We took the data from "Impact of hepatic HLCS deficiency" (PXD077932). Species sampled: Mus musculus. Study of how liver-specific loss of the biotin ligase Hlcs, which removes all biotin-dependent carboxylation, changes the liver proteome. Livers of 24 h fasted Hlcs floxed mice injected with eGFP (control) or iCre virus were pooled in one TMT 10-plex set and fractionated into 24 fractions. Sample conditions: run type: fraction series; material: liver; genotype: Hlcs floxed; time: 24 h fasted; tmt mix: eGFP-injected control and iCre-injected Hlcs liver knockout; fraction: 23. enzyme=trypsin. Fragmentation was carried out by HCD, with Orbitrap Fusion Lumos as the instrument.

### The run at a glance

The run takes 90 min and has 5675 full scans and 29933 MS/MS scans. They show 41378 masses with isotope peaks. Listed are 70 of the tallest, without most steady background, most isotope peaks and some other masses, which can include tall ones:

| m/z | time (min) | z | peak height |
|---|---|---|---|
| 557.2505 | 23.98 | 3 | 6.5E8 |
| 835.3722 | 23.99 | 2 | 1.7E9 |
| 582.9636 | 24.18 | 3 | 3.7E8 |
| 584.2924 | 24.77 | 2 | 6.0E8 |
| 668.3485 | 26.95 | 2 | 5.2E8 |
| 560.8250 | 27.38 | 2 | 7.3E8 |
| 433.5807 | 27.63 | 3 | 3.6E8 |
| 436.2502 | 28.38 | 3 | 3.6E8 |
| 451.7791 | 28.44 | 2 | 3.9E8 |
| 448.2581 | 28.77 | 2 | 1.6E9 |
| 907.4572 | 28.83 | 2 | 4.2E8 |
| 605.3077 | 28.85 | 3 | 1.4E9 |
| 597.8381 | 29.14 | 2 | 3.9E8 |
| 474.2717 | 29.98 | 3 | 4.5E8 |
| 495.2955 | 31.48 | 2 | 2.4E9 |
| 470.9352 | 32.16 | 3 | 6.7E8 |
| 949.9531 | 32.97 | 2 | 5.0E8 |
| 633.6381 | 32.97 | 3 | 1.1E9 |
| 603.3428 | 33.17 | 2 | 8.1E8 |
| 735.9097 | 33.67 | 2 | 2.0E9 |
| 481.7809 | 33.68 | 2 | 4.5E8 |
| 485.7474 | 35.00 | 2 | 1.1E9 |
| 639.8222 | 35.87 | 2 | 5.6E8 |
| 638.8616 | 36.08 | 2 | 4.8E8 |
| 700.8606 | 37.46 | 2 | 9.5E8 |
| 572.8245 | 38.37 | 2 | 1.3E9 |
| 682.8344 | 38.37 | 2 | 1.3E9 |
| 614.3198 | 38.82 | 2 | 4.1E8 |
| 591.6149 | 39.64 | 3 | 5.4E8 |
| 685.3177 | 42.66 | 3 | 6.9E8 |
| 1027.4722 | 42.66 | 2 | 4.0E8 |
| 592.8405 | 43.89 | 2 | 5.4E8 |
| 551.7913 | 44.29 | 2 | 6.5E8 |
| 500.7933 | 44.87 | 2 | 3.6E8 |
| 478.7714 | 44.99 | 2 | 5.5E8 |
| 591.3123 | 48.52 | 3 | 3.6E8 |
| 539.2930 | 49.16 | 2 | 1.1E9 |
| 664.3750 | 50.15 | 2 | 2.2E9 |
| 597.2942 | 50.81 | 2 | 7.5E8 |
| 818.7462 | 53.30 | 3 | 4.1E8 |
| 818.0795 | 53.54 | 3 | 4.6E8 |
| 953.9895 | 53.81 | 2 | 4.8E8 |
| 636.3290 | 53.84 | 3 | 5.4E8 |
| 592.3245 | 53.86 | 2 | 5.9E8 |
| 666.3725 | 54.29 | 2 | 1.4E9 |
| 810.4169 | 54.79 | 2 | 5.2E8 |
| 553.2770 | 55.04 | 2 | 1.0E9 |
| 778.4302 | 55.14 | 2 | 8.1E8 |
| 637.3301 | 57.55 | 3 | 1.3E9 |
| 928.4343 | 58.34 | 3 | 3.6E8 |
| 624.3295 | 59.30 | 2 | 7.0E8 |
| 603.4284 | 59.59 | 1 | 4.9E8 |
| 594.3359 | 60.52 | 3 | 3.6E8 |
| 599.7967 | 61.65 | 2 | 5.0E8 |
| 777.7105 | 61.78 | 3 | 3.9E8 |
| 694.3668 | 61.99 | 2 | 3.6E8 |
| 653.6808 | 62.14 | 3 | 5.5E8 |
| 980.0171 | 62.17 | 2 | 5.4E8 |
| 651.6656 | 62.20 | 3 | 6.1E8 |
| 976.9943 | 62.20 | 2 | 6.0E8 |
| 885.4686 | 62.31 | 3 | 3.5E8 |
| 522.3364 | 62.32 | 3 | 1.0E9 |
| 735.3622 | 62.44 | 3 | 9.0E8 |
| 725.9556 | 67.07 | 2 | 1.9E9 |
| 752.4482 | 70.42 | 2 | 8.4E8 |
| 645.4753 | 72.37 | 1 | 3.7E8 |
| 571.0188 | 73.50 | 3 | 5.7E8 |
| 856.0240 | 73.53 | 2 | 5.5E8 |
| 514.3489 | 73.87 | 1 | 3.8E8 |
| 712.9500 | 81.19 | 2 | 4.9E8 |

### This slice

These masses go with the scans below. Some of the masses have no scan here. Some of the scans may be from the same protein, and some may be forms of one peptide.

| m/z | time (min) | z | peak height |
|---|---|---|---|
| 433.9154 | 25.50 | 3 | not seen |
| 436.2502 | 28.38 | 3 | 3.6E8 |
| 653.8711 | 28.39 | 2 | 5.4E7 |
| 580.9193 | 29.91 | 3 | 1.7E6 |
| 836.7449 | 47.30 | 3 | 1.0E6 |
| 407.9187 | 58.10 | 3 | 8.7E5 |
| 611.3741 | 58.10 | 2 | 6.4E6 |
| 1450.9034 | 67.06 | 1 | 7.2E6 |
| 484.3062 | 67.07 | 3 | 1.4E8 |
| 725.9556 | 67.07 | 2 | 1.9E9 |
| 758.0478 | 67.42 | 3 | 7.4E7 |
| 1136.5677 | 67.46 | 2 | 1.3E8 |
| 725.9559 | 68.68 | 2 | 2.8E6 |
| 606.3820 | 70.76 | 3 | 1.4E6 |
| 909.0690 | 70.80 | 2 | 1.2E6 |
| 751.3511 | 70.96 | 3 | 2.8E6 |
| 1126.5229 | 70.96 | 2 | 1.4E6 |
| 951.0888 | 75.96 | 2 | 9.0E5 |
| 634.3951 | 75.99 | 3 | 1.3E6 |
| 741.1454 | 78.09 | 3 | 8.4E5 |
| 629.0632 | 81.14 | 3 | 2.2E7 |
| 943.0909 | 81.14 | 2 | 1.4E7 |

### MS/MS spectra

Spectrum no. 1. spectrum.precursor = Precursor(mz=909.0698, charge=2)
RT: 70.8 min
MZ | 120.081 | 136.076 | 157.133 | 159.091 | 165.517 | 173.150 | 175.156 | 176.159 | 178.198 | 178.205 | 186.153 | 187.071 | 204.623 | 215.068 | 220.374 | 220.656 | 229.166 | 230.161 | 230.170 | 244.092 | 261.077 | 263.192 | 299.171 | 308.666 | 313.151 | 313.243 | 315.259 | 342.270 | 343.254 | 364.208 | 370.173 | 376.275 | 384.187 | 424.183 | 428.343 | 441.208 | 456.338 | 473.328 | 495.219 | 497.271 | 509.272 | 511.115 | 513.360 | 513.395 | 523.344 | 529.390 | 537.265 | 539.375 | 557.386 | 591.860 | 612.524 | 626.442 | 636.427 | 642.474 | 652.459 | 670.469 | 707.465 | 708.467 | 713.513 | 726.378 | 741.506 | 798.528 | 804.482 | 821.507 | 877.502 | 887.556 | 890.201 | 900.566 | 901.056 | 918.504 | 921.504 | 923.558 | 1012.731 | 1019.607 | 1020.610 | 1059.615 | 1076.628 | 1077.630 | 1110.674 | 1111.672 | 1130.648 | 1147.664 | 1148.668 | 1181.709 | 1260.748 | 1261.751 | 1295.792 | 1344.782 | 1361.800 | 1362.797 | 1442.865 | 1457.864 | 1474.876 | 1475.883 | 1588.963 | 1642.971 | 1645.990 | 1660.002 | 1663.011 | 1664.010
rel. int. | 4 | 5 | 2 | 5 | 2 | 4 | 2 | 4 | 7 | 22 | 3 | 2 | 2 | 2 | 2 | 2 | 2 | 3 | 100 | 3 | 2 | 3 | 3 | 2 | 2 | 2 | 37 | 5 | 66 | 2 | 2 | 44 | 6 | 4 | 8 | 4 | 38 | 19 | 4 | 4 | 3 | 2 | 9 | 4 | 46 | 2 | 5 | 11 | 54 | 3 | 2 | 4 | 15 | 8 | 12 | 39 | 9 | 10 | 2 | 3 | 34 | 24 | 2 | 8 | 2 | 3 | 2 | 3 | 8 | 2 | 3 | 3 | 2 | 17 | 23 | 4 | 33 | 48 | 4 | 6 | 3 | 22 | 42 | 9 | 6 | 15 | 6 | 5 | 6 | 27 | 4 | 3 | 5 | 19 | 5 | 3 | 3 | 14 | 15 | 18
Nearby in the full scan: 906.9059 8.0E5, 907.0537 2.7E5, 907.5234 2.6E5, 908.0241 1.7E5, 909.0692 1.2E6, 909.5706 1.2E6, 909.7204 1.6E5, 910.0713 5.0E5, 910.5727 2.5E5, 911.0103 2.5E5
Peptide: (+229.16)-IITLAGPTNAIFK(+229.16)
P(correct): 99%
From: Poly(rC)-binding protein 2 (Pcbp2, Q61990)
Peak annotations:
- imm F, 120.081
- tag ion, 230.170
- internal NAI, 299.171
- internal PTN, 313.151
- a1+, 315.259
- b1+, 343.254
- internal GPTN, 370.173
- y1+, 376.275
- internal PTNA, 384.187
- a2+, 428.343
- b2+, 456.338
- internal PTNAI, 497.271
- y2+, 523.344
- a3+, 529.390
- b3-H2O+, 539.375
- b3+, 557.386
- y3+, 636.427
- a4+, 642.474
- b4-H2O+, 652.459
- b4+, 670.469
- y4+, 707.465
- a5+, 713.513
- b5+, 741.506
- b6+, 798.528
- y5-NH3+, 804.482
- y5+, 821.507
- y7+, 1019.607
- y8+, 1076.628
- b9+, 1110.674
- y9-NH3+, 1130.648
- y9+, 1147.664
- b10+, 1181.709
- y10+, 1260.748
- y11-NH3+, 1344.782
- y11+, 1361.800
- y12-NH3+, 1457.864
- y12+, 1474.876

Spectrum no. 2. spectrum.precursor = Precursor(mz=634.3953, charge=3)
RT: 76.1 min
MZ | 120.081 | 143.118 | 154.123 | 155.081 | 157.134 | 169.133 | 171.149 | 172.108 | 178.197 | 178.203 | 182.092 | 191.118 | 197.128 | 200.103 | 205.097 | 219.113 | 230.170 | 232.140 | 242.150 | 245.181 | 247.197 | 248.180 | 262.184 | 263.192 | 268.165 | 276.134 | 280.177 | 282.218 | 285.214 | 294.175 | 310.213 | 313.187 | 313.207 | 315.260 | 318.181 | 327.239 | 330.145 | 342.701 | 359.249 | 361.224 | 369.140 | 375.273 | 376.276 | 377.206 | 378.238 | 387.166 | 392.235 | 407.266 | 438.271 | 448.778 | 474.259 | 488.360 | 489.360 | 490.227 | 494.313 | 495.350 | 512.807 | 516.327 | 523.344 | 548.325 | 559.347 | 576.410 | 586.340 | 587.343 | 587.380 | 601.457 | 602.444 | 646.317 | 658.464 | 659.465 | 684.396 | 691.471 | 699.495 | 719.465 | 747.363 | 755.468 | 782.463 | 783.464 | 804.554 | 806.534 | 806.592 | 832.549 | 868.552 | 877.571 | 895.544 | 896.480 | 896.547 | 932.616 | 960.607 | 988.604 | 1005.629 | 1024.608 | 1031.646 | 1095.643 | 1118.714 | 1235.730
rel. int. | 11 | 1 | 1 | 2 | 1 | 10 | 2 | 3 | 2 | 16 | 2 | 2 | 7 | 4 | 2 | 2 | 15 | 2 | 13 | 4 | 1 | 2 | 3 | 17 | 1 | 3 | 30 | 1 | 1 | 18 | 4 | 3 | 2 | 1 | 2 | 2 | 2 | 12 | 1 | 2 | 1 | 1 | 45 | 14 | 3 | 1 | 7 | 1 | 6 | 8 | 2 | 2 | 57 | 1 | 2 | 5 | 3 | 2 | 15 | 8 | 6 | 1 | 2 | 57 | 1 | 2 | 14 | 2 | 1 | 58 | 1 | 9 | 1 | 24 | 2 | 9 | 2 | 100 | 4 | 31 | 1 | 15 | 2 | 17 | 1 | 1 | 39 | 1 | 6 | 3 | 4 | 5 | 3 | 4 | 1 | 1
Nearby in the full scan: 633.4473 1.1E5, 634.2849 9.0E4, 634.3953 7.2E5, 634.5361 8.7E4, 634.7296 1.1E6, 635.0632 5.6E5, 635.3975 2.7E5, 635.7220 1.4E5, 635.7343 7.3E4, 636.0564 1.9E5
Peptide: (+229.16)-M(+15.99)PIPVIQAFGILK(+229.16)
P(correct): 99%
From: Fumarate hydratase, mitochondrial (Fh, P97807)
Peak annotations:
- imm F, 120.081
- internal PV-CO, 169.133
- internal QA-CO, 172.108
- internal AF-CO, 191.118
- internal PV, 197.128
- internal QA, 200.103
- internal FG, 205.097
- internal AF, 219.113
- tag ion, 230.170
- internal IQ, 242.150
- y2++, 245.181
- internal AFG, 276.134
- internal IPV, 310.213
- internal IQA, 313.187
- internal FGI, 318.181
- y1-NH3+, 359.249
- y1+, 376.276
- b1+, 377.206
- internal PIPV, 407.266
- internal PVIQ, 438.271
- b2+, 474.259
- y2+, 489.360
- b3-CH4SO+, 523.344
- a3+, 559.347
- b3+, 587.343
- y3+, 602.444
- y4+, 659.465
- b4+, 684.396
- b5-CH4SO+, 719.465
- a5+, 755.468
- b5+, 783.464
- y5+, 806.534
- b6-CH4SO+, 832.549
- a6+, 868.552
- y6+, 877.571
- b6+, 896.547
- b7-CH4SO+, 960.607
- y7-NH3+, 988.604
- y7+, 1005.629
- b7+, 1024.608
- b8-CH4SO+, 1031.646
- b8+, 1095.643
- y8+, 1118.714
- b10-CH4SO+, 1235.730

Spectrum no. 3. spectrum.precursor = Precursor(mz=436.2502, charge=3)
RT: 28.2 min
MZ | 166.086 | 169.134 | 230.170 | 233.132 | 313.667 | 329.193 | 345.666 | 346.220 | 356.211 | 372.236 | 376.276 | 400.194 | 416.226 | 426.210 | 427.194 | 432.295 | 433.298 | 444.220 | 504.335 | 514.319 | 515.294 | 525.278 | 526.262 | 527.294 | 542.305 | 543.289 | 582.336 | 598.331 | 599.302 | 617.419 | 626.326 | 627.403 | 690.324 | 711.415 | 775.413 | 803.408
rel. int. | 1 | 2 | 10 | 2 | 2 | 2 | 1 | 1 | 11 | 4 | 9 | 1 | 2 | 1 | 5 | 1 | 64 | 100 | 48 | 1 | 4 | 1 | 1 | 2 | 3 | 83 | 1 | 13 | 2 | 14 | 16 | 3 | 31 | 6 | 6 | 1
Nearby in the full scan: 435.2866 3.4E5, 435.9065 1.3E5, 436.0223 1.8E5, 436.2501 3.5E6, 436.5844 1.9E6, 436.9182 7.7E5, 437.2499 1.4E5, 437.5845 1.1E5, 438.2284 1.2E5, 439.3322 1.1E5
Peptide: RATDVM(+15.99)IAGK(+229.16)
P(correct): 99%
From: Adenosylhomocysteinase (Ahcy, P50247)
Peak annotations:
- tag ion, 230.170
- b3+, 329.193
- b6++, 345.666
- y1+, 376.276
- a4+, 416.226
- b4-H2O+, 426.210
- b4-NH3+, 427.194
- y2+, 433.298
- b4+, 444.220
- y3+, 504.335
- a5+, 515.294
- b5-H2O+, 525.278
- b5-NH3+, 526.262
- b5+, 543.289
- y4+, 617.419
- b6-CH4SO+, 626.326
- b6+, 690.324
- a7+, 775.413
- b7+, 803.408

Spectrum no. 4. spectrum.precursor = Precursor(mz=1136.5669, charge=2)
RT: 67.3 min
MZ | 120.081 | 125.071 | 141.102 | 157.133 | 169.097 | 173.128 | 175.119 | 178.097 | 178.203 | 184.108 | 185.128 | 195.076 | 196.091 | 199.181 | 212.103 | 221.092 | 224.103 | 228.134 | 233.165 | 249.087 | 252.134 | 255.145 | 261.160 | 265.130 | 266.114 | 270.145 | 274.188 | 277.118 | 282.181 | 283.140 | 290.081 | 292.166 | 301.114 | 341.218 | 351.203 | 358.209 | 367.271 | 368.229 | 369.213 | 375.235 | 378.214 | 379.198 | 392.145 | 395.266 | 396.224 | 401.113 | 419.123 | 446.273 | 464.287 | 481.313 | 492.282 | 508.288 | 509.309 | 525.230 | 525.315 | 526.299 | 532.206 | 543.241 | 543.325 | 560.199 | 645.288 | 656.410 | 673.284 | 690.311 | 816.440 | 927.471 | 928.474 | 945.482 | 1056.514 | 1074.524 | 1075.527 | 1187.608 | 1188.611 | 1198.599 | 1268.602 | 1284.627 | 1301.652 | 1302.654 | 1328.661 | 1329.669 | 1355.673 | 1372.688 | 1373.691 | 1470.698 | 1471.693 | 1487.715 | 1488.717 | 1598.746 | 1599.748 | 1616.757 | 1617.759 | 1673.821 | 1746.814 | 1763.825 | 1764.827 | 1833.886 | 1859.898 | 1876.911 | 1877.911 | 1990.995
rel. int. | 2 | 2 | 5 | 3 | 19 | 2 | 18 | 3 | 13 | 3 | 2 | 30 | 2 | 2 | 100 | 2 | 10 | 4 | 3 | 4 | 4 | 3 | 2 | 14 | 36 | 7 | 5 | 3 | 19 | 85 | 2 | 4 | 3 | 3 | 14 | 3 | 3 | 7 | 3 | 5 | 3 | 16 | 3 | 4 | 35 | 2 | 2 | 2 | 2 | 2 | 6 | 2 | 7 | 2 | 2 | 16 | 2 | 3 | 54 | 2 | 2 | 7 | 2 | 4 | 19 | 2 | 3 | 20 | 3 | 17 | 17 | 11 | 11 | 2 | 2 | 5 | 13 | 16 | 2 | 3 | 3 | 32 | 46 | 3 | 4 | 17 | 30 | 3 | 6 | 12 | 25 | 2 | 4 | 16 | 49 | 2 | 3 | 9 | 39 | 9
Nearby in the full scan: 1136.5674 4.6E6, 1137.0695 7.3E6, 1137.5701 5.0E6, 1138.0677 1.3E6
Peptide: NPAIIFEDANLEEC(+57.02)IPATVR
P(correct): 99%
From: 2-aminomuconic semialdehyde dehydrogenase (Aldh8a1, Q8BH00)
Peak annotations:
- imm F, 120.081
- internal PA-CO, 141.102
- internal AI-CO, 157.133
- internal PA, 169.097
- y1+, 175.119
- a2+, 184.108
- internal AI, 185.128
- b2-NH3+, 195.076
- b2+, 212.103
- internal NL, 228.134
- internal IF-CO, 233.165
- internal PAT-H2O, 252.134
- a3+, 255.145
- internal IF, 261.160
- b3-H2O+, 265.130
- b3-NH3+, 266.114
- internal PAT, 270.145
- y2+, 274.188
- internal FE, 277.118
- internal PAI, 282.181
- b3+, 283.140
- internal EC(+57.02), 290.081
- internal DAN, 301.114
- y3-NH3+, 358.209
- a4+, 368.229
- internal PATV, 369.213
- y3+, 375.235
- b4-H2O+, 378.214
- b4-NH3+, 379.198
- internal FED, 392.145
- internal PAII, 395.266
- b4+, 396.224
- internal EEC(+57.02)-H2O, 401.113
- internal EEC(+57.02), 419.123
- y4+, 446.273
- a5+, 481.313
- b5-NH3+, 492.282
- b5+, 509.309
- y5-H2O+, 525.315
- y5-NH3+, 526.299
- internal LEEC(+57.02), 532.206
- y5+, 543.325
- y6+, 656.410
- y7+, 816.440
- y8-H2O+, 927.471
- y8+, 945.482
- y9-H2O+, 1056.514
- y9+, 1074.524
- y9+ isotope, 1075.527
- y10+, 1187.608
- y10+ isotope, 1188.611
- y11-NH3+, 1284.627
- y11+, 1301.652
- y11+ isotope, 1302.654
- y12-NH3+, 1355.673
- y12+, 1372.688
- y12+ isotope, 1373.691
- y13-NH3+, 1470.698
- y13-NH3+ isotope, 1471.693
- y13+, 1487.715
- y13+ isotope, 1488.717
- y15-NH3+, 1746.814
- y15+, 1763.825
- y16-NH3+, 1859.898
- y16+, 1876.911

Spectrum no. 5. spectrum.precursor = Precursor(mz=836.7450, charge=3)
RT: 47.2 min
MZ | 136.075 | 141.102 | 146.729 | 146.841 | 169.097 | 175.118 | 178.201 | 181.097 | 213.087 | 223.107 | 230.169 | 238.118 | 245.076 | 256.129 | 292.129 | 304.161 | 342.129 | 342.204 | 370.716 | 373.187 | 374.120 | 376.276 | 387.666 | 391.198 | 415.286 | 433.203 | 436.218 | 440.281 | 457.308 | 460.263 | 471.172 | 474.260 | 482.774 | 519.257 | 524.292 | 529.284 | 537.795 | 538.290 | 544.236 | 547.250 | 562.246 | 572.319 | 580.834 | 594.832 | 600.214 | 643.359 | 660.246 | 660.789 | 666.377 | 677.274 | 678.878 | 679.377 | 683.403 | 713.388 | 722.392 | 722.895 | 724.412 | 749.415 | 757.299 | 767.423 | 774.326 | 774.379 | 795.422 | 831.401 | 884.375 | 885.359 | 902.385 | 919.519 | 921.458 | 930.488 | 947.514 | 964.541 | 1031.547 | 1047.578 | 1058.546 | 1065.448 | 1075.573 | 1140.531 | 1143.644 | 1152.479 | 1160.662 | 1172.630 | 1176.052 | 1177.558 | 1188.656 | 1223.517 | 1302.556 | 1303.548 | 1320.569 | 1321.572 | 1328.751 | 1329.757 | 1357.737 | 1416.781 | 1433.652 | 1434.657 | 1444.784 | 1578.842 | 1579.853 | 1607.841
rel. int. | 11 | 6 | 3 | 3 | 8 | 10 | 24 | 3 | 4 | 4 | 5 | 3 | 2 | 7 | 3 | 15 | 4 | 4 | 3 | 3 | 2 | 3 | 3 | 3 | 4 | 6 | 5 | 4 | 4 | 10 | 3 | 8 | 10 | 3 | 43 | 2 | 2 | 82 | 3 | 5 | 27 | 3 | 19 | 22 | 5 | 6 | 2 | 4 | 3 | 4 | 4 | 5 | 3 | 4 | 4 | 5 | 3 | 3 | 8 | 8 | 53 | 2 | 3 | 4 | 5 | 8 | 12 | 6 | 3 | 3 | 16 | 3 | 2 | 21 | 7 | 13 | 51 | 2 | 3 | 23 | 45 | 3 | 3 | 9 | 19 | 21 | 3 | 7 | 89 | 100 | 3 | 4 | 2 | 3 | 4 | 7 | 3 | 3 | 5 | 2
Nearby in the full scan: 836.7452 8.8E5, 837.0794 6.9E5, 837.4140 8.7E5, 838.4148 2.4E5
Peptide: (+229.16)-ARPETYQIPASYQPDEEER
P(correct): 99%
From: RanBP-type and C3HC4-type zinc finger-containing protein 1 (Rbck1, Q9WUB0)
Peak annotations:
- imm Y, 136.075
- internal PA-CO, 141.102
- internal PA, 169.097
- y1+, 175.118
- internal PD, 213.087
- tag ion, 230.169
- internal PAS-H2O, 238.118
- internal DE, 245.076
- internal PAS, 256.129
- internal YQ, 292.129
- y2+, 304.161
- internal PDE, 342.129
- b4++, 342.204
- internal DEE, 374.120
- y6++, 387.666
- y3+, 433.203
- b2-NH3+, 440.281
- b2+, 457.308
- internal PDEE, 471.172
- b6++, 474.260
- b7-H2O++, 529.284
- b7++, 538.290
- y4-H2O+, 544.236
- internal PASYQ, 547.250
- y4+, 562.246
- b8++, 594.832
- internal PDEEE, 600.214
- b9++, 643.359
- y5-NH3+, 660.246
- y11++, 660.789
- b4-NH3+, 666.377
- y5+, 677.274
- b10++, 678.878
- b10++ isotope, 679.377
- b4+, 683.403
- b11-H2O++, 713.388
- b11++, 722.392
- b11++ isotope, 722.895
- y6-NH3+, 757.299
- b5-NH3+, 767.423
- y6+, 774.326
- y7-H2O+, 884.375
- y7-NH3+, 885.359
- y7+, 902.385
- a6+, 919.519
- b6-NH3+, 930.488
- b6+, 947.514
- a7+, 1047.578
- b7-NH3+, 1058.546
- y8+, 1065.448
- b7+, 1075.573
- y9+, 1152.479
- a8+, 1160.662
- b8+, 1188.656
- y10+, 1223.517
- y11-H2O+, 1302.556
- y11-NH3+, 1303.548
- y11+, 1320.569
- y11+ isotope, 1321.572
- y12+, 1433.652
- y12+ isotope, 1434.657

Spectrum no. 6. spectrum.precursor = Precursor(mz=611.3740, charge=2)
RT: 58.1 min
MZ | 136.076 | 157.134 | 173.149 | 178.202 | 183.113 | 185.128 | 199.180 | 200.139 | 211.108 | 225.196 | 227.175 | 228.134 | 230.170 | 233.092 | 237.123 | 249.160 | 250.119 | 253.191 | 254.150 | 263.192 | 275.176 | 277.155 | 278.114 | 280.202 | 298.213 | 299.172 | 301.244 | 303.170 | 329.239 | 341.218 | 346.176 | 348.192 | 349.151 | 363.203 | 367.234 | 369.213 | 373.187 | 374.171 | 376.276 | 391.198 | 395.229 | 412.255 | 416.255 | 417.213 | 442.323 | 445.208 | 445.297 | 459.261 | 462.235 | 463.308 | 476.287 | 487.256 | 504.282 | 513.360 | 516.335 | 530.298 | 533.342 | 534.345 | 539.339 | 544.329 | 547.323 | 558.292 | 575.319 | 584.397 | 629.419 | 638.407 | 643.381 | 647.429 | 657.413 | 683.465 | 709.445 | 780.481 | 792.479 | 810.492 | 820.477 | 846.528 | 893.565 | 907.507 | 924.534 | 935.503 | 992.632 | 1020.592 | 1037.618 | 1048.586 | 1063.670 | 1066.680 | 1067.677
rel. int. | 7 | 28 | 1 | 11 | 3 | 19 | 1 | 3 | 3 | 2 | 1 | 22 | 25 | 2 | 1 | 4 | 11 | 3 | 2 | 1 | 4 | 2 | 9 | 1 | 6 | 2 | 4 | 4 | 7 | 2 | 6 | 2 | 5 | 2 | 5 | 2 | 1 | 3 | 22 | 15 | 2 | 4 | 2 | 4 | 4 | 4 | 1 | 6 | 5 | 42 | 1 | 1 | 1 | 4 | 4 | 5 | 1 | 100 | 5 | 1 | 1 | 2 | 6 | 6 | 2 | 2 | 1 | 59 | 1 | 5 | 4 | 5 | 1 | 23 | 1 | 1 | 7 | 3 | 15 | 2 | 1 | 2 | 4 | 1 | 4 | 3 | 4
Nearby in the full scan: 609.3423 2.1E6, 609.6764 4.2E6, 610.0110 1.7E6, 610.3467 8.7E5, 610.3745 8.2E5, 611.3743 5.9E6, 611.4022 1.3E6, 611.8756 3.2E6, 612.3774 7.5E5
Peptide: AILNYIASK(+229.16)
P(correct): 99%
From: Glutathione S-transferase A3 (Gsta3, P30115)
Peak annotations:
- imm Y, 136.076
- a2+, 157.134
- b2+, 185.128
- internal IL-CO, 199.180
- internal LN-CO, 200.139
- internal IL, 227.175
- internal LN, 228.134
- tag ion, 230.170
- internal YI-CO, 249.160
- internal NY-CO, 250.119
- internal YI, 277.155
- internal NY, 278.114
- b3-H2O+, 280.202
- b3+, 298.213
- internal ILN, 341.218
- internal YIA, 348.192
- y1+, 376.276
- internal LNY, 391.198
- b4-NH3+, 395.229
- b4+, 412.255
- y2-H2O+, 445.297
- internal NYIA, 462.235
- y2+, 463.308
- internal ILNY, 504.282
- y3-H2O+, 516.335
- y3+, 534.345
- a5+, 547.323
- b5-NH3+, 558.292
- b5+, 575.319
- y4-H2O+, 629.419
- y4+, 647.429
- y5-H2O+, 792.479
- y5+, 810.492
- y6-NH3+, 907.507
- y6+, 924.534
- y7-NH3+, 1020.592
- y7+, 1037.618

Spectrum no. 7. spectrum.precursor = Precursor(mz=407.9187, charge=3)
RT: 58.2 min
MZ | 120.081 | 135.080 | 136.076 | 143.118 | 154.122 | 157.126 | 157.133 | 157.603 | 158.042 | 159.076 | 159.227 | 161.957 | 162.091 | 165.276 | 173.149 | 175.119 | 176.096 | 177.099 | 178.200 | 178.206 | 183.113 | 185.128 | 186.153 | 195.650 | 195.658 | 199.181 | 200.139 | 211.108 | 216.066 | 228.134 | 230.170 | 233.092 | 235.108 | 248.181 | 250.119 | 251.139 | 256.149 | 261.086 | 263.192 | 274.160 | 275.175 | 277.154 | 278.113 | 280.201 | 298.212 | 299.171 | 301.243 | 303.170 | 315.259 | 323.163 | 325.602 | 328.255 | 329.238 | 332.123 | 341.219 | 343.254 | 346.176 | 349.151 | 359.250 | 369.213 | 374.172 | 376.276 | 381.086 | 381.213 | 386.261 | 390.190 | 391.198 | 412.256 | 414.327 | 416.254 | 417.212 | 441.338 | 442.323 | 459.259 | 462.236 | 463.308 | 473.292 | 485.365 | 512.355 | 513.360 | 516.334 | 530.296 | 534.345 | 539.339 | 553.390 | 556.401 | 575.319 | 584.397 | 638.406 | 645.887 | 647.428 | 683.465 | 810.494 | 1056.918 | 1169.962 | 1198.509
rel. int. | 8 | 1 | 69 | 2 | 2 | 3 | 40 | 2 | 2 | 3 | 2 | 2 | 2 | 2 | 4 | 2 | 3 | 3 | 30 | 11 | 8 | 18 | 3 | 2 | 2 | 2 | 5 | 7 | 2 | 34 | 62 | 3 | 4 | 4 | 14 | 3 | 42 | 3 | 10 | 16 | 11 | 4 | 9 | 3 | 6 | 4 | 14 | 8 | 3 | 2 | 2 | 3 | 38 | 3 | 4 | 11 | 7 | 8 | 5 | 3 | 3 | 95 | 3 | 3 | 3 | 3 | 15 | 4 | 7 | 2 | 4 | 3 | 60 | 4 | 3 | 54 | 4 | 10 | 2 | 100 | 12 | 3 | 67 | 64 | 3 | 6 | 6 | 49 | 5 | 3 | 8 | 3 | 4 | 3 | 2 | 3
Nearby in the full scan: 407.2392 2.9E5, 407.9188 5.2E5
The same neutral mass as scan 6, at another charge and at about the same time. Recurring here: scan 6's b3+, b4+, b5+, y1+, y2+, y3+, y4+ and y5+.
Peptide: AILNYIASK(+229.16)
P(correct): 99%
From: Glutathione S-transferase A3 (Gsta3, P30115)
Peak annotations:
- imm Y, 136.076
- a2+, 157.133
- b2+, 185.128
- tag ion, 230.170
- b3-H2O+, 280.201
- b3+, 298.212
- internal ILN, 341.219
- y1-NH3+, 359.250
- y1+, 376.276
- internal LNY, 391.198
- b4+, 412.256
- internal NYIA, 462.236
- y2+, 463.308
- y3-H2O+, 516.334
- y3+, 534.345
- b5+, 575.319
- y4+, 647.428
- y5+, 810.494

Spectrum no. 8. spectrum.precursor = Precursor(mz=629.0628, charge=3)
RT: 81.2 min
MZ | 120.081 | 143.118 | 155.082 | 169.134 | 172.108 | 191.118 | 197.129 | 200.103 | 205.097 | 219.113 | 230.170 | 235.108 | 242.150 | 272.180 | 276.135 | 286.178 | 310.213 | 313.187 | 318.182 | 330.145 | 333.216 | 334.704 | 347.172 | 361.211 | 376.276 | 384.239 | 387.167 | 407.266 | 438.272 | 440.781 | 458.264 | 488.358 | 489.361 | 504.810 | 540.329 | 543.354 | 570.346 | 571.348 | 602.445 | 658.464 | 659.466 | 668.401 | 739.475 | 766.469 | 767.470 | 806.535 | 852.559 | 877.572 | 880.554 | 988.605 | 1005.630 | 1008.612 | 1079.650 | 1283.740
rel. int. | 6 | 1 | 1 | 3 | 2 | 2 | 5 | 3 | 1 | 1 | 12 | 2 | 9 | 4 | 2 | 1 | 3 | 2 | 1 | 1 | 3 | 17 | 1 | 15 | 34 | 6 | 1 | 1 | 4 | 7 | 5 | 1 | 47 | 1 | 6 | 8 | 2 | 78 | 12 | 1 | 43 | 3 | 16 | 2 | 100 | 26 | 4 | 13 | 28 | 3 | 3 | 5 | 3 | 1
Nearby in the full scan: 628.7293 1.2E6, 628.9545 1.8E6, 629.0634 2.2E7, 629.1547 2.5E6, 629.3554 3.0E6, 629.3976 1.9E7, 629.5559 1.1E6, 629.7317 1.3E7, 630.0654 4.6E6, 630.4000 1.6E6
Against scan 2, this peptide measures about 16.00 Da lighter. The peaks in common include scan 2's y1+, y2+, y3+, y4+, y5+, y6+ and y7+. Moved by the same mass: that scan's b1+ to 361.211, b2+ to 458.264, b3+ to 571.348, b4+ to 668.401, b5+ to 767.470.
Peptide: (+229.16)-MPIPVIQAFGILK(+229.16)
P(correct): 99%
From: Fumarate hydratase, mitochondrial (Fh, P97807)
Peak annotations:
- imm F, 120.081
- internal PV-CO, 169.134
- internal QA-CO, 172.108
- internal AF-CO, 191.118
- internal PV, 197.129
- internal QA, 200.103
- internal FG, 205.097
- internal AF, 219.113
- tag ion, 230.170
- internal IQ, 242.150
- internal AFG, 276.135
- internal IPV, 310.213
- internal IQA, 313.187
- internal FGI, 318.182
- a1+, 333.216
- internal QAF, 347.172
- b1+, 361.211
- y1+, 376.276
- internal PIPV, 407.266
- internal PVIQ, 438.272
- b2+, 458.264
- y2+, 489.361
- a3+, 543.354
- b3+, 571.348
- y3+, 602.445
- y4+, 659.466
- b4+, 668.401
- a5+, 739.475
- b5+, 767.470
- y5+, 806.535
- a6+, 852.559
- y6+, 877.572
- b6+, 880.554
- y7-NH3+, 988.605
- y7+, 1005.630
- b7+, 1008.612
- b8+, 1079.650
- b10+, 1283.740

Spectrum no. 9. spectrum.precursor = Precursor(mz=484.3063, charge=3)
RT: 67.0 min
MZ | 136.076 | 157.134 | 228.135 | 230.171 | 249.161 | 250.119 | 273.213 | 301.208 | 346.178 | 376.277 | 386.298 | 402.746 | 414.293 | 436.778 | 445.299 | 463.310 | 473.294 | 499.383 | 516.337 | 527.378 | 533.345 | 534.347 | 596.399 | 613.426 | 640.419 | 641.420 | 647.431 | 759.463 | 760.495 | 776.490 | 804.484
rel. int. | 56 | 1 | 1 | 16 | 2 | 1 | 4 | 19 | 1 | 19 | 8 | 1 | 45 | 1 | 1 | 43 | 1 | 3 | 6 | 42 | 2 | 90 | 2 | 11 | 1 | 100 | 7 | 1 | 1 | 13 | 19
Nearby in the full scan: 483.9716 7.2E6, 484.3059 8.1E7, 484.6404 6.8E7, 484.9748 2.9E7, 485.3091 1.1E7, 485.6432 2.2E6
Against scan 7, the neutral mass is about 229.16 Da heavier. The peaks in common include scan 7's y1+, y2+, y3+ and y4+. Moved by the same mass: scan 7's b2+ to 414.293, b3+ to 527.378, b4+ to 641.420, b5+ to 804.484.
Peptide: (+229.16)-AILNYIASK(+229.16)
P(correct): 99%
From: Glutathione S-transferase A3 (Gsta3, P30115)
Peak annotations:
- imm Y, 136.076
- internal LN, 228.135
- tag ion, 230.171
- a1+, 273.213
- b1+, 301.208
- y1+, 376.277
- a2+, 386.298
- b2+, 414.293
- y2-H2O+, 445.299
- y2+, 463.310
- a3+, 499.383
- y3-H2O+, 516.337
- b3+, 527.378
- y3+, 534.347
- a4+, 613.426
- b4+, 641.420
- y4+, 647.431
- a5+, 776.490
- b5+, 804.484

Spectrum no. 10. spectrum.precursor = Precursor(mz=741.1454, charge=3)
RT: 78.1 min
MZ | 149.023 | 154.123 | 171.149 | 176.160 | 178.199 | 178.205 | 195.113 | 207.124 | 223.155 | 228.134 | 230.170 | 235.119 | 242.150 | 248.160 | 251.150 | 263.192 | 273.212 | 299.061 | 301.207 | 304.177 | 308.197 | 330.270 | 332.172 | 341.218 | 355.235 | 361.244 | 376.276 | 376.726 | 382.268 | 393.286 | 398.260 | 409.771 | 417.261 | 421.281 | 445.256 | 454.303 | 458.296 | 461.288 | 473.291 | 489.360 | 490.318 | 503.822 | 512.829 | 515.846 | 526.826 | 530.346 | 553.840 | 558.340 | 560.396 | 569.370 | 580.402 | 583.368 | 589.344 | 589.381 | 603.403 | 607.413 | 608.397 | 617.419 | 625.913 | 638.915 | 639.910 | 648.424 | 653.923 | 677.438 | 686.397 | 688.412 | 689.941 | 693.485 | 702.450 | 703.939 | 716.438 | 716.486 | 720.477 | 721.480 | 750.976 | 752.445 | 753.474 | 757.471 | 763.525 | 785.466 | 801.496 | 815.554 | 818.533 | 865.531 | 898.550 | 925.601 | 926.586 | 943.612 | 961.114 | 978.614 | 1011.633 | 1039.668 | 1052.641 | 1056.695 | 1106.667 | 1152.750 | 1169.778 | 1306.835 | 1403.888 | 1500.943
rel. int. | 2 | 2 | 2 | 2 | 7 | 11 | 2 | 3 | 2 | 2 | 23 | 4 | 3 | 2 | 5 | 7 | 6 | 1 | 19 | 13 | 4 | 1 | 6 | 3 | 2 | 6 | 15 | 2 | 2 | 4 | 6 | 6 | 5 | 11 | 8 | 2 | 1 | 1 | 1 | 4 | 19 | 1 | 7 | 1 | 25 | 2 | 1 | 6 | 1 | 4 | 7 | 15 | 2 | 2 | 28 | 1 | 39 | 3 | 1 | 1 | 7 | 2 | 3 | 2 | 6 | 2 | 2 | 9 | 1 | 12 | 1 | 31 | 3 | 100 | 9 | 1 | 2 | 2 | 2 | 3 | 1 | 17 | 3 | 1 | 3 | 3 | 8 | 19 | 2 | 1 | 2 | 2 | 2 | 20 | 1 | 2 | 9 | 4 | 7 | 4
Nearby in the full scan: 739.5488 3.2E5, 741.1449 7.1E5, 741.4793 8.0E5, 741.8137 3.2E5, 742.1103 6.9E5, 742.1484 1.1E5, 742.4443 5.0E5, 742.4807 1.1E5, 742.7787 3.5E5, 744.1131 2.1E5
Peptide: (+229.16)-APPILPPHLLQVILNK(+229.16)
P(correct): 99%
From: 5'-AMP-activated protein kinase subunit beta-1 (Prkab1, Q9R078)
Peak annotations:
- internal PP, 195.113
- internal PH-CO, 207.124
- internal HL-CO, 223.155
- internal QV, 228.134
- tag ion, 230.170
- internal PH, 235.119
- internal LQ, 242.150
- internal HL, 251.150
- a1+, 273.212
- b1+, 301.207
- internal PPI, 308.197
- internal PPH, 332.172
- internal LQV, 341.218
- internal LLQ, 355.235
- y1+, 376.276
- b2+, 398.260
- internal PPIL, 421.281
- internal LPPH, 445.256
- internal LLQV, 454.303
- internal PHLL, 461.288
- y2-NH3+, 473.291
- y2+, 490.318
- b8++, 526.826
- internal PPHLL, 558.340
- a4+, 580.402
- b9++, 583.368
- internal PHLLQ, 589.344
- y3+, 603.403
- b4+, 608.397
- b10++, 639.910
- y9++, 653.923
- internal PPHLLQ, 686.397
- internal PHLLQV, 688.412
- a5+, 693.485
- y10++, 702.450
- b11++, 703.939
- y4+, 716.486
- b5+, 721.480
- y11++, 750.976
- b12++, 753.474
- b13-NH3++, 801.496
- y5+, 815.554
- b6+, 818.533
- y6-NH3+, 926.586
- y6+, 943.612
- y15++, 961.114
- y7-NH3+, 1039.668
- b8+, 1052.641
- y7+, 1056.695
- y8-NH3+, 1152.750
- y8+, 1169.778
- y9+, 1306.835
- y10+, 1403.888
- y11+, 1500.943

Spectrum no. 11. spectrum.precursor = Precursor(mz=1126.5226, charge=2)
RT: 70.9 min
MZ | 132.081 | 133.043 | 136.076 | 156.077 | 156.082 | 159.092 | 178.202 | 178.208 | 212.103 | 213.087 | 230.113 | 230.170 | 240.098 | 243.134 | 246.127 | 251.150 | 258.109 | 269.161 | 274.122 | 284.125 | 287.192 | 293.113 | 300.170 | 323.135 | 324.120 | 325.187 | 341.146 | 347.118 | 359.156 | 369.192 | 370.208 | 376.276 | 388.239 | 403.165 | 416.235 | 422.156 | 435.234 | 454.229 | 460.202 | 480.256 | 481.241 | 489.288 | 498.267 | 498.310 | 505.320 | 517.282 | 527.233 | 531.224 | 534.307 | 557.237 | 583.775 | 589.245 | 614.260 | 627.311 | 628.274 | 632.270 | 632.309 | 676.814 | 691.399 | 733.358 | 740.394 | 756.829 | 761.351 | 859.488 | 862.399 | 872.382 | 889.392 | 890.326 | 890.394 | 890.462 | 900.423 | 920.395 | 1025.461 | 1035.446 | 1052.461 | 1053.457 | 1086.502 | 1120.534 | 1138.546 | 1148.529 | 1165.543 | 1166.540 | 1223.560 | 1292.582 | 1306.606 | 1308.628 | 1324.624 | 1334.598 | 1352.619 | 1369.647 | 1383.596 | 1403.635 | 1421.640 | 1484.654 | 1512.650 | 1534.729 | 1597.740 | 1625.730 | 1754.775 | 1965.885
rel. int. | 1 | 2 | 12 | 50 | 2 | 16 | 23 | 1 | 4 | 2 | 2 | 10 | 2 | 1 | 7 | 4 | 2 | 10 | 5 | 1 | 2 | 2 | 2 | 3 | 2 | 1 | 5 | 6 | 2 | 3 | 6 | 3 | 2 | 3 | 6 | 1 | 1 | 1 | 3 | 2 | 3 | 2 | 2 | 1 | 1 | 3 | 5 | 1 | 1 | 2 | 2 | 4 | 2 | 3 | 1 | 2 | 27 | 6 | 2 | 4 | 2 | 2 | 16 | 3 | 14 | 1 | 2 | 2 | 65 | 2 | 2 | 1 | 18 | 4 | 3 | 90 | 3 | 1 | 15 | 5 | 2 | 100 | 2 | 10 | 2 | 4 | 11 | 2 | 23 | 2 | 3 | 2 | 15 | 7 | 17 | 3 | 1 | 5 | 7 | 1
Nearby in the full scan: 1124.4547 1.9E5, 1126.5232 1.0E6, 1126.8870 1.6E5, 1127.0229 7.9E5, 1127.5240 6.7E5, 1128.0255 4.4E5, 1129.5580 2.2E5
Peptide: (+229.16)-GETDEEYLWC(+57.02)IEQTLH
P(correct): 99%
From: Adenosylhomocysteinase (Ahcy, P50247)
Peak annotations:
- imm C(cam), 133.043
- imm Y, 136.076
- y1+, 156.077
- imm W, 159.092
- internal QT-H2O, 212.103
- internal QT, 230.113
- tag ion, 230.170
- internal EQ-H2O, 240.098
- internal IE, 243.134
- internal C(+57.02)I-CO, 246.127
- y2-H2O+, 251.150
- internal EQ, 258.109
- y2+, 269.161
- internal C(+57.02)I, 274.122
- b1+, 287.192
- internal EY, 293.113
- internal LW, 300.170
- internal EQT-H2O, 341.146
- internal WC(+57.02), 347.118
- internal EQT, 359.156
- y3+, 370.208
- a2+, 388.239
- internal C(+57.02)IE, 403.165
- b2+, 416.235
- internal EEY, 422.156
- internal LWC(+57.02), 460.202
- y4-H2O+, 480.256
- y4-NH3+, 481.241
- a3+, 489.288
- y4+, 498.267
- b3+, 517.282
- internal C(+57.02)IEQ, 531.224
- internal WC(+57.02)IE, 589.245
- y5+, 627.311
- b4+, 632.309
- a5+, 733.358
- y6+, 740.394
- b5+, 761.351
- a6+, 862.399
- b6-H2O+, 872.382
- b6+, 890.394
- y7+, 900.423
- a7+, 1025.461
- b7-H2O+, 1035.446
- b7+, 1053.457
- y8+, 1086.502
- a8+, 1138.546
- b8-H2O+, 1148.529
- b8+, 1166.540
- a9+, 1324.624
- b9+, 1352.619
- a10+, 1484.654
- b10+, 1512.650
- a11+, 1597.740
- b11+, 1625.730
- b12+, 1754.775

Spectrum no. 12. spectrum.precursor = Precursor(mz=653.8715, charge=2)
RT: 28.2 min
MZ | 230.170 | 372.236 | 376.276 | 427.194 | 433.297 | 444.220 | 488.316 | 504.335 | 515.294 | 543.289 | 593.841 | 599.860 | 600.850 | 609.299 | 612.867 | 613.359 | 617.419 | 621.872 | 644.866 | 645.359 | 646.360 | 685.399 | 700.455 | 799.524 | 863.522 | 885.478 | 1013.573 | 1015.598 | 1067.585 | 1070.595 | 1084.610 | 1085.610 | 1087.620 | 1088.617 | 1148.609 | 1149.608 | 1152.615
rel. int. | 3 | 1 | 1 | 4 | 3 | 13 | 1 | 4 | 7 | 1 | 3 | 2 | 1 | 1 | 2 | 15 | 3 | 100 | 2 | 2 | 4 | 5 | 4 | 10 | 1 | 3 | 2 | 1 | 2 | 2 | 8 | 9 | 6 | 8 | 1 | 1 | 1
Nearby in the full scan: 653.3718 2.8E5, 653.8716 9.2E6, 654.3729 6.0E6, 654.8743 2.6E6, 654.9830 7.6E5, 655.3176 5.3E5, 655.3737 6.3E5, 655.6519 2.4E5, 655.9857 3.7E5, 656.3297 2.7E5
Same neutral mass as scan 3, at another charge and at about the same time. Shared peaks include scan 3's b4+, b5+, y1+, y2+, y3+ and y4+.
Peptide: RATDVM(+15.99)IAGK(+229.16)
P(correct): 90%
From: Adenosylhomocysteinase (Ahcy, P50247)
Peak annotations:
- tag ion, 230.170
- y1+, 376.276
- b4-NH3+, 427.194
- y2+, 433.297
- b4+, 444.220
- y3+, 504.335
- a5+, 515.294
- b5+, 543.289
- y4+, 617.419
- parent-CH4SO++, 621.872
- parent-H2O++, 644.866
- parent-NH3++, 645.359
- y5-CH4SO+, 700.455
- y6-CH4SO+, 799.524
- y6+, 863.522
- y8-CH4SO+, 1015.598

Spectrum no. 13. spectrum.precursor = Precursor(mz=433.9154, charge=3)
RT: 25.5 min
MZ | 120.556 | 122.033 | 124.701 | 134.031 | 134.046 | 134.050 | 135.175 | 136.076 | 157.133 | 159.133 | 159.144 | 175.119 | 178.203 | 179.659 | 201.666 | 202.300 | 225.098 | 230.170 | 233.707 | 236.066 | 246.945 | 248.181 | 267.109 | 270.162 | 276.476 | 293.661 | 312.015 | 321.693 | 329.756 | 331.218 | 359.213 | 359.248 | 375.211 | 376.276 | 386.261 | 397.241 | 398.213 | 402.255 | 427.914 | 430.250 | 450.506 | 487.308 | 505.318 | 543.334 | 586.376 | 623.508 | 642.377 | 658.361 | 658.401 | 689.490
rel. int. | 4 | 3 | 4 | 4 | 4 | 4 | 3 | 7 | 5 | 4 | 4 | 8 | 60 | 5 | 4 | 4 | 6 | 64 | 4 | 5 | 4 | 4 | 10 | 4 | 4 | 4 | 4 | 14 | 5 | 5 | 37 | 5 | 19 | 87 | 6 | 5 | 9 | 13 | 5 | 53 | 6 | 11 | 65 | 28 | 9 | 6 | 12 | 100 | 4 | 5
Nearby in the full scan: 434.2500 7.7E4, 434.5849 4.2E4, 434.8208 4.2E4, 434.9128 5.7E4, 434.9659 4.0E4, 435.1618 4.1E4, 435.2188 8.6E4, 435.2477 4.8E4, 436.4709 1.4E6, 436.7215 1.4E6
Peptide: (+229.16)-EAIDHEK(+229.16)
P(correct): 99%
From: Ribosomal protein S6 kinase alpha-1 (Rps6ka1, P18653)
Peak annotations:
- tag ion, 230.170
- internal HE, 267.109
- y3++, 321.693
- a1+, 331.218
- b1+, 359.213
- y1-NH3+, 359.248
- y1+, 376.276
- b5++, 398.213
- a2+, 402.255
- parent-H2O+++, 427.914
- b2+, 430.250
- y2-H2O+, 487.308
- y2+, 505.318
- b3+, 543.334
- y3+, 642.377
- b4+, 658.361

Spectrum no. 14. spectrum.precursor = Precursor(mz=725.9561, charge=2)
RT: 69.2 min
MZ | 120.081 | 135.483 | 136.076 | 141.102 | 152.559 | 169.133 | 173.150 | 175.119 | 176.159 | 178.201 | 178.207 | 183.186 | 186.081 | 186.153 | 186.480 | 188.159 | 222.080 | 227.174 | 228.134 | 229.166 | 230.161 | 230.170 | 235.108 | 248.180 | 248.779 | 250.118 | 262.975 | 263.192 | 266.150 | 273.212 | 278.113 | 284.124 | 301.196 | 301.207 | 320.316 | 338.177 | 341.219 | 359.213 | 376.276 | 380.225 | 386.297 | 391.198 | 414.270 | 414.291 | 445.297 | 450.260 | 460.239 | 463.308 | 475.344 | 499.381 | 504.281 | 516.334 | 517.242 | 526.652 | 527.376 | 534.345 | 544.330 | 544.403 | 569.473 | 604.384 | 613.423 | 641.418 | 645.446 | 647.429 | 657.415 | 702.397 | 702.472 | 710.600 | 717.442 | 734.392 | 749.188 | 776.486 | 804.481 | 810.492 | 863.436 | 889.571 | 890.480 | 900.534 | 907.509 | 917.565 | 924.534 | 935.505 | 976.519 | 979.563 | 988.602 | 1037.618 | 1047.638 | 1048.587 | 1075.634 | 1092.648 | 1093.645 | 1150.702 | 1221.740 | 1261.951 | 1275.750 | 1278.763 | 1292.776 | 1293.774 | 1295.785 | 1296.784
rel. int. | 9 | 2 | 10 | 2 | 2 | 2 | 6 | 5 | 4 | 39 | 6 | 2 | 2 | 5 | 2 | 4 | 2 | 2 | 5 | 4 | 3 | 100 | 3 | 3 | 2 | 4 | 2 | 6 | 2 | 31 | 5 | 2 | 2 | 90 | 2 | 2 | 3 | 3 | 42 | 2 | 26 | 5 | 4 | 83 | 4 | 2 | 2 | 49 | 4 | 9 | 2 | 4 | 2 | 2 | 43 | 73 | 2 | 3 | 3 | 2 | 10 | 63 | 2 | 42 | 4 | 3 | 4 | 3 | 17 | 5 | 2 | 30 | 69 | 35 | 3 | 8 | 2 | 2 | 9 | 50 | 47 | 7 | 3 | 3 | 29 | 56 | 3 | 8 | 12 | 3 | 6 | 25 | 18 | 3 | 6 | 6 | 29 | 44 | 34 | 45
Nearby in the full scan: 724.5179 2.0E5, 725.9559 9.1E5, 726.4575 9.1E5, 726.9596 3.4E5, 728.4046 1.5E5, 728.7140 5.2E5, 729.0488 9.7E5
Same neutral mass as scan 9, at another charge, but 2 min later. Shared peaks include scan 9's b2+, b3+, b4+, b5+, y1+, y2+, y3+ and y4+.
Peptide: (+229.16)-AILNYIASK(+229.16)
P(correct): 99%
From: Glutathione S-transferase A3 (Gsta3, P30115)
Peak annotations:
- imm Y, 136.076
- internal IL, 227.174
- internal LN, 228.134
- tag ion, 230.170
- internal NY-CO, 250.118
- a1+, 273.212
- internal NY, 278.113
- b1+, 301.207
- internal ILN, 341.219
- y1+, 376.276
- a2+, 386.297
- internal LNY, 391.198
- b2+, 414.291
- y2-H2O+, 445.297
- y2+, 463.308
- a3+, 499.381
- internal ILNY, 504.281
- y3-H2O+, 516.334
- b3+, 527.376
- y3+, 534.345
- a4+, 613.423
- b4+, 641.418
- y4+, 647.429
- parent-NH3++, 717.442
- a5+, 776.486
- b5+, 804.481
- y5+, 810.492
- a6+, 889.571
- b6-NH3+, 900.534
- y6-NH3+, 907.509
- b6+, 917.565
- y6+, 924.534
- b7+, 988.602
- y7+, 1037.618
- a8+, 1047.638
- b8+, 1075.634
- y8+, 1150.702

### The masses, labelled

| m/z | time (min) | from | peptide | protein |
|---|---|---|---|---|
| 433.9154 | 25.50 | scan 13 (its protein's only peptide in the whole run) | (+229.16)-EAIDHEK(+229.16) | Rps6ka1 (rests on one peptide) |
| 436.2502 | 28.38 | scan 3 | RATDVM(+15.99)IAGK(+229.16) | Ahcy |
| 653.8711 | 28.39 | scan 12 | RATDVM(+15.99)IAGK(+229.16) | Ahcy |
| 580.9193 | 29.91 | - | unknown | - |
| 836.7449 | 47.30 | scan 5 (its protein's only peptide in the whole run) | (+229.16)-ARPETYQIPASYQPDEEER | Rbck1 (rests on one peptide) |
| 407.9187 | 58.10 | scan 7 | AILNYIASK(+229.16) | Gsta3 |
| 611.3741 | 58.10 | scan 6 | AILNYIASK(+229.16) | Gsta3 |
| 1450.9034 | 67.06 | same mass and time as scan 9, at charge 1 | (+229.16)-AILNYIASK(+229.16) | Gsta3 |
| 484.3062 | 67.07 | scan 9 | (+229.16)-AILNYIASK(+229.16) | Gsta3 |
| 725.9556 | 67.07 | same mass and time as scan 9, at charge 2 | (+229.16)-AILNYIASK(+229.16) | Gsta3 |
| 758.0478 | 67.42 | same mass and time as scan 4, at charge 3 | NPAIIFEDANLEEC(+57.02)IPATVR | Aldh8a1 |
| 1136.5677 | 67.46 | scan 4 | NPAIIFEDANLEEC(+57.02)IPATVR | Aldh8a1 |
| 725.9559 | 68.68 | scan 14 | (+229.16)-AILNYIASK(+229.16) | Gsta3 |
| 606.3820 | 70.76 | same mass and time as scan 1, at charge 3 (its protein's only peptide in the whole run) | (+229.16)-IITLAGPTNAIFK(+229.16) | Pcbp2 (rests on one peptide) |
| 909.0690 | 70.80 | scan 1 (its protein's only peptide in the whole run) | (+229.16)-IITLAGPTNAIFK(+229.16) | Pcbp2 (rests on one peptide) |
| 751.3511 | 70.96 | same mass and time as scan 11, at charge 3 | (+229.16)-GETDEEYLWC(+57.02)IEQTLH | Ahcy |
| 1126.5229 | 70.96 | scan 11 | (+229.16)-GETDEEYLWC(+57.02)IEQTLH | Ahcy |
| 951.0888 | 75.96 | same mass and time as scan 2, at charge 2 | (+229.16)-M(+15.99)PIPVIQAFGILK(+229.16) | Fh |
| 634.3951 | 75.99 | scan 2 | (+229.16)-M(+15.99)PIPVIQAFGILK(+229.16) | Fh |
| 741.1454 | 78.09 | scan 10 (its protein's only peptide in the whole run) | (+229.16)-APPILPPHLLQVILNK(+229.16) | Prkab1 (rests on one peptide) |
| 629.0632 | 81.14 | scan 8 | (+229.16)-MPIPVIQAFGILK(+229.16) | Fh |
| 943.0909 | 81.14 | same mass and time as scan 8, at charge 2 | (+229.16)-MPIPVIQAFGILK(+229.16) | Fh |

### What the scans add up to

- Scans 3, 11 and 12: 2 peptides of Adenosylhomocysteinase (Ahcy, P50247). These scans cover residues 104-119 and 205-214 of its 432 residues.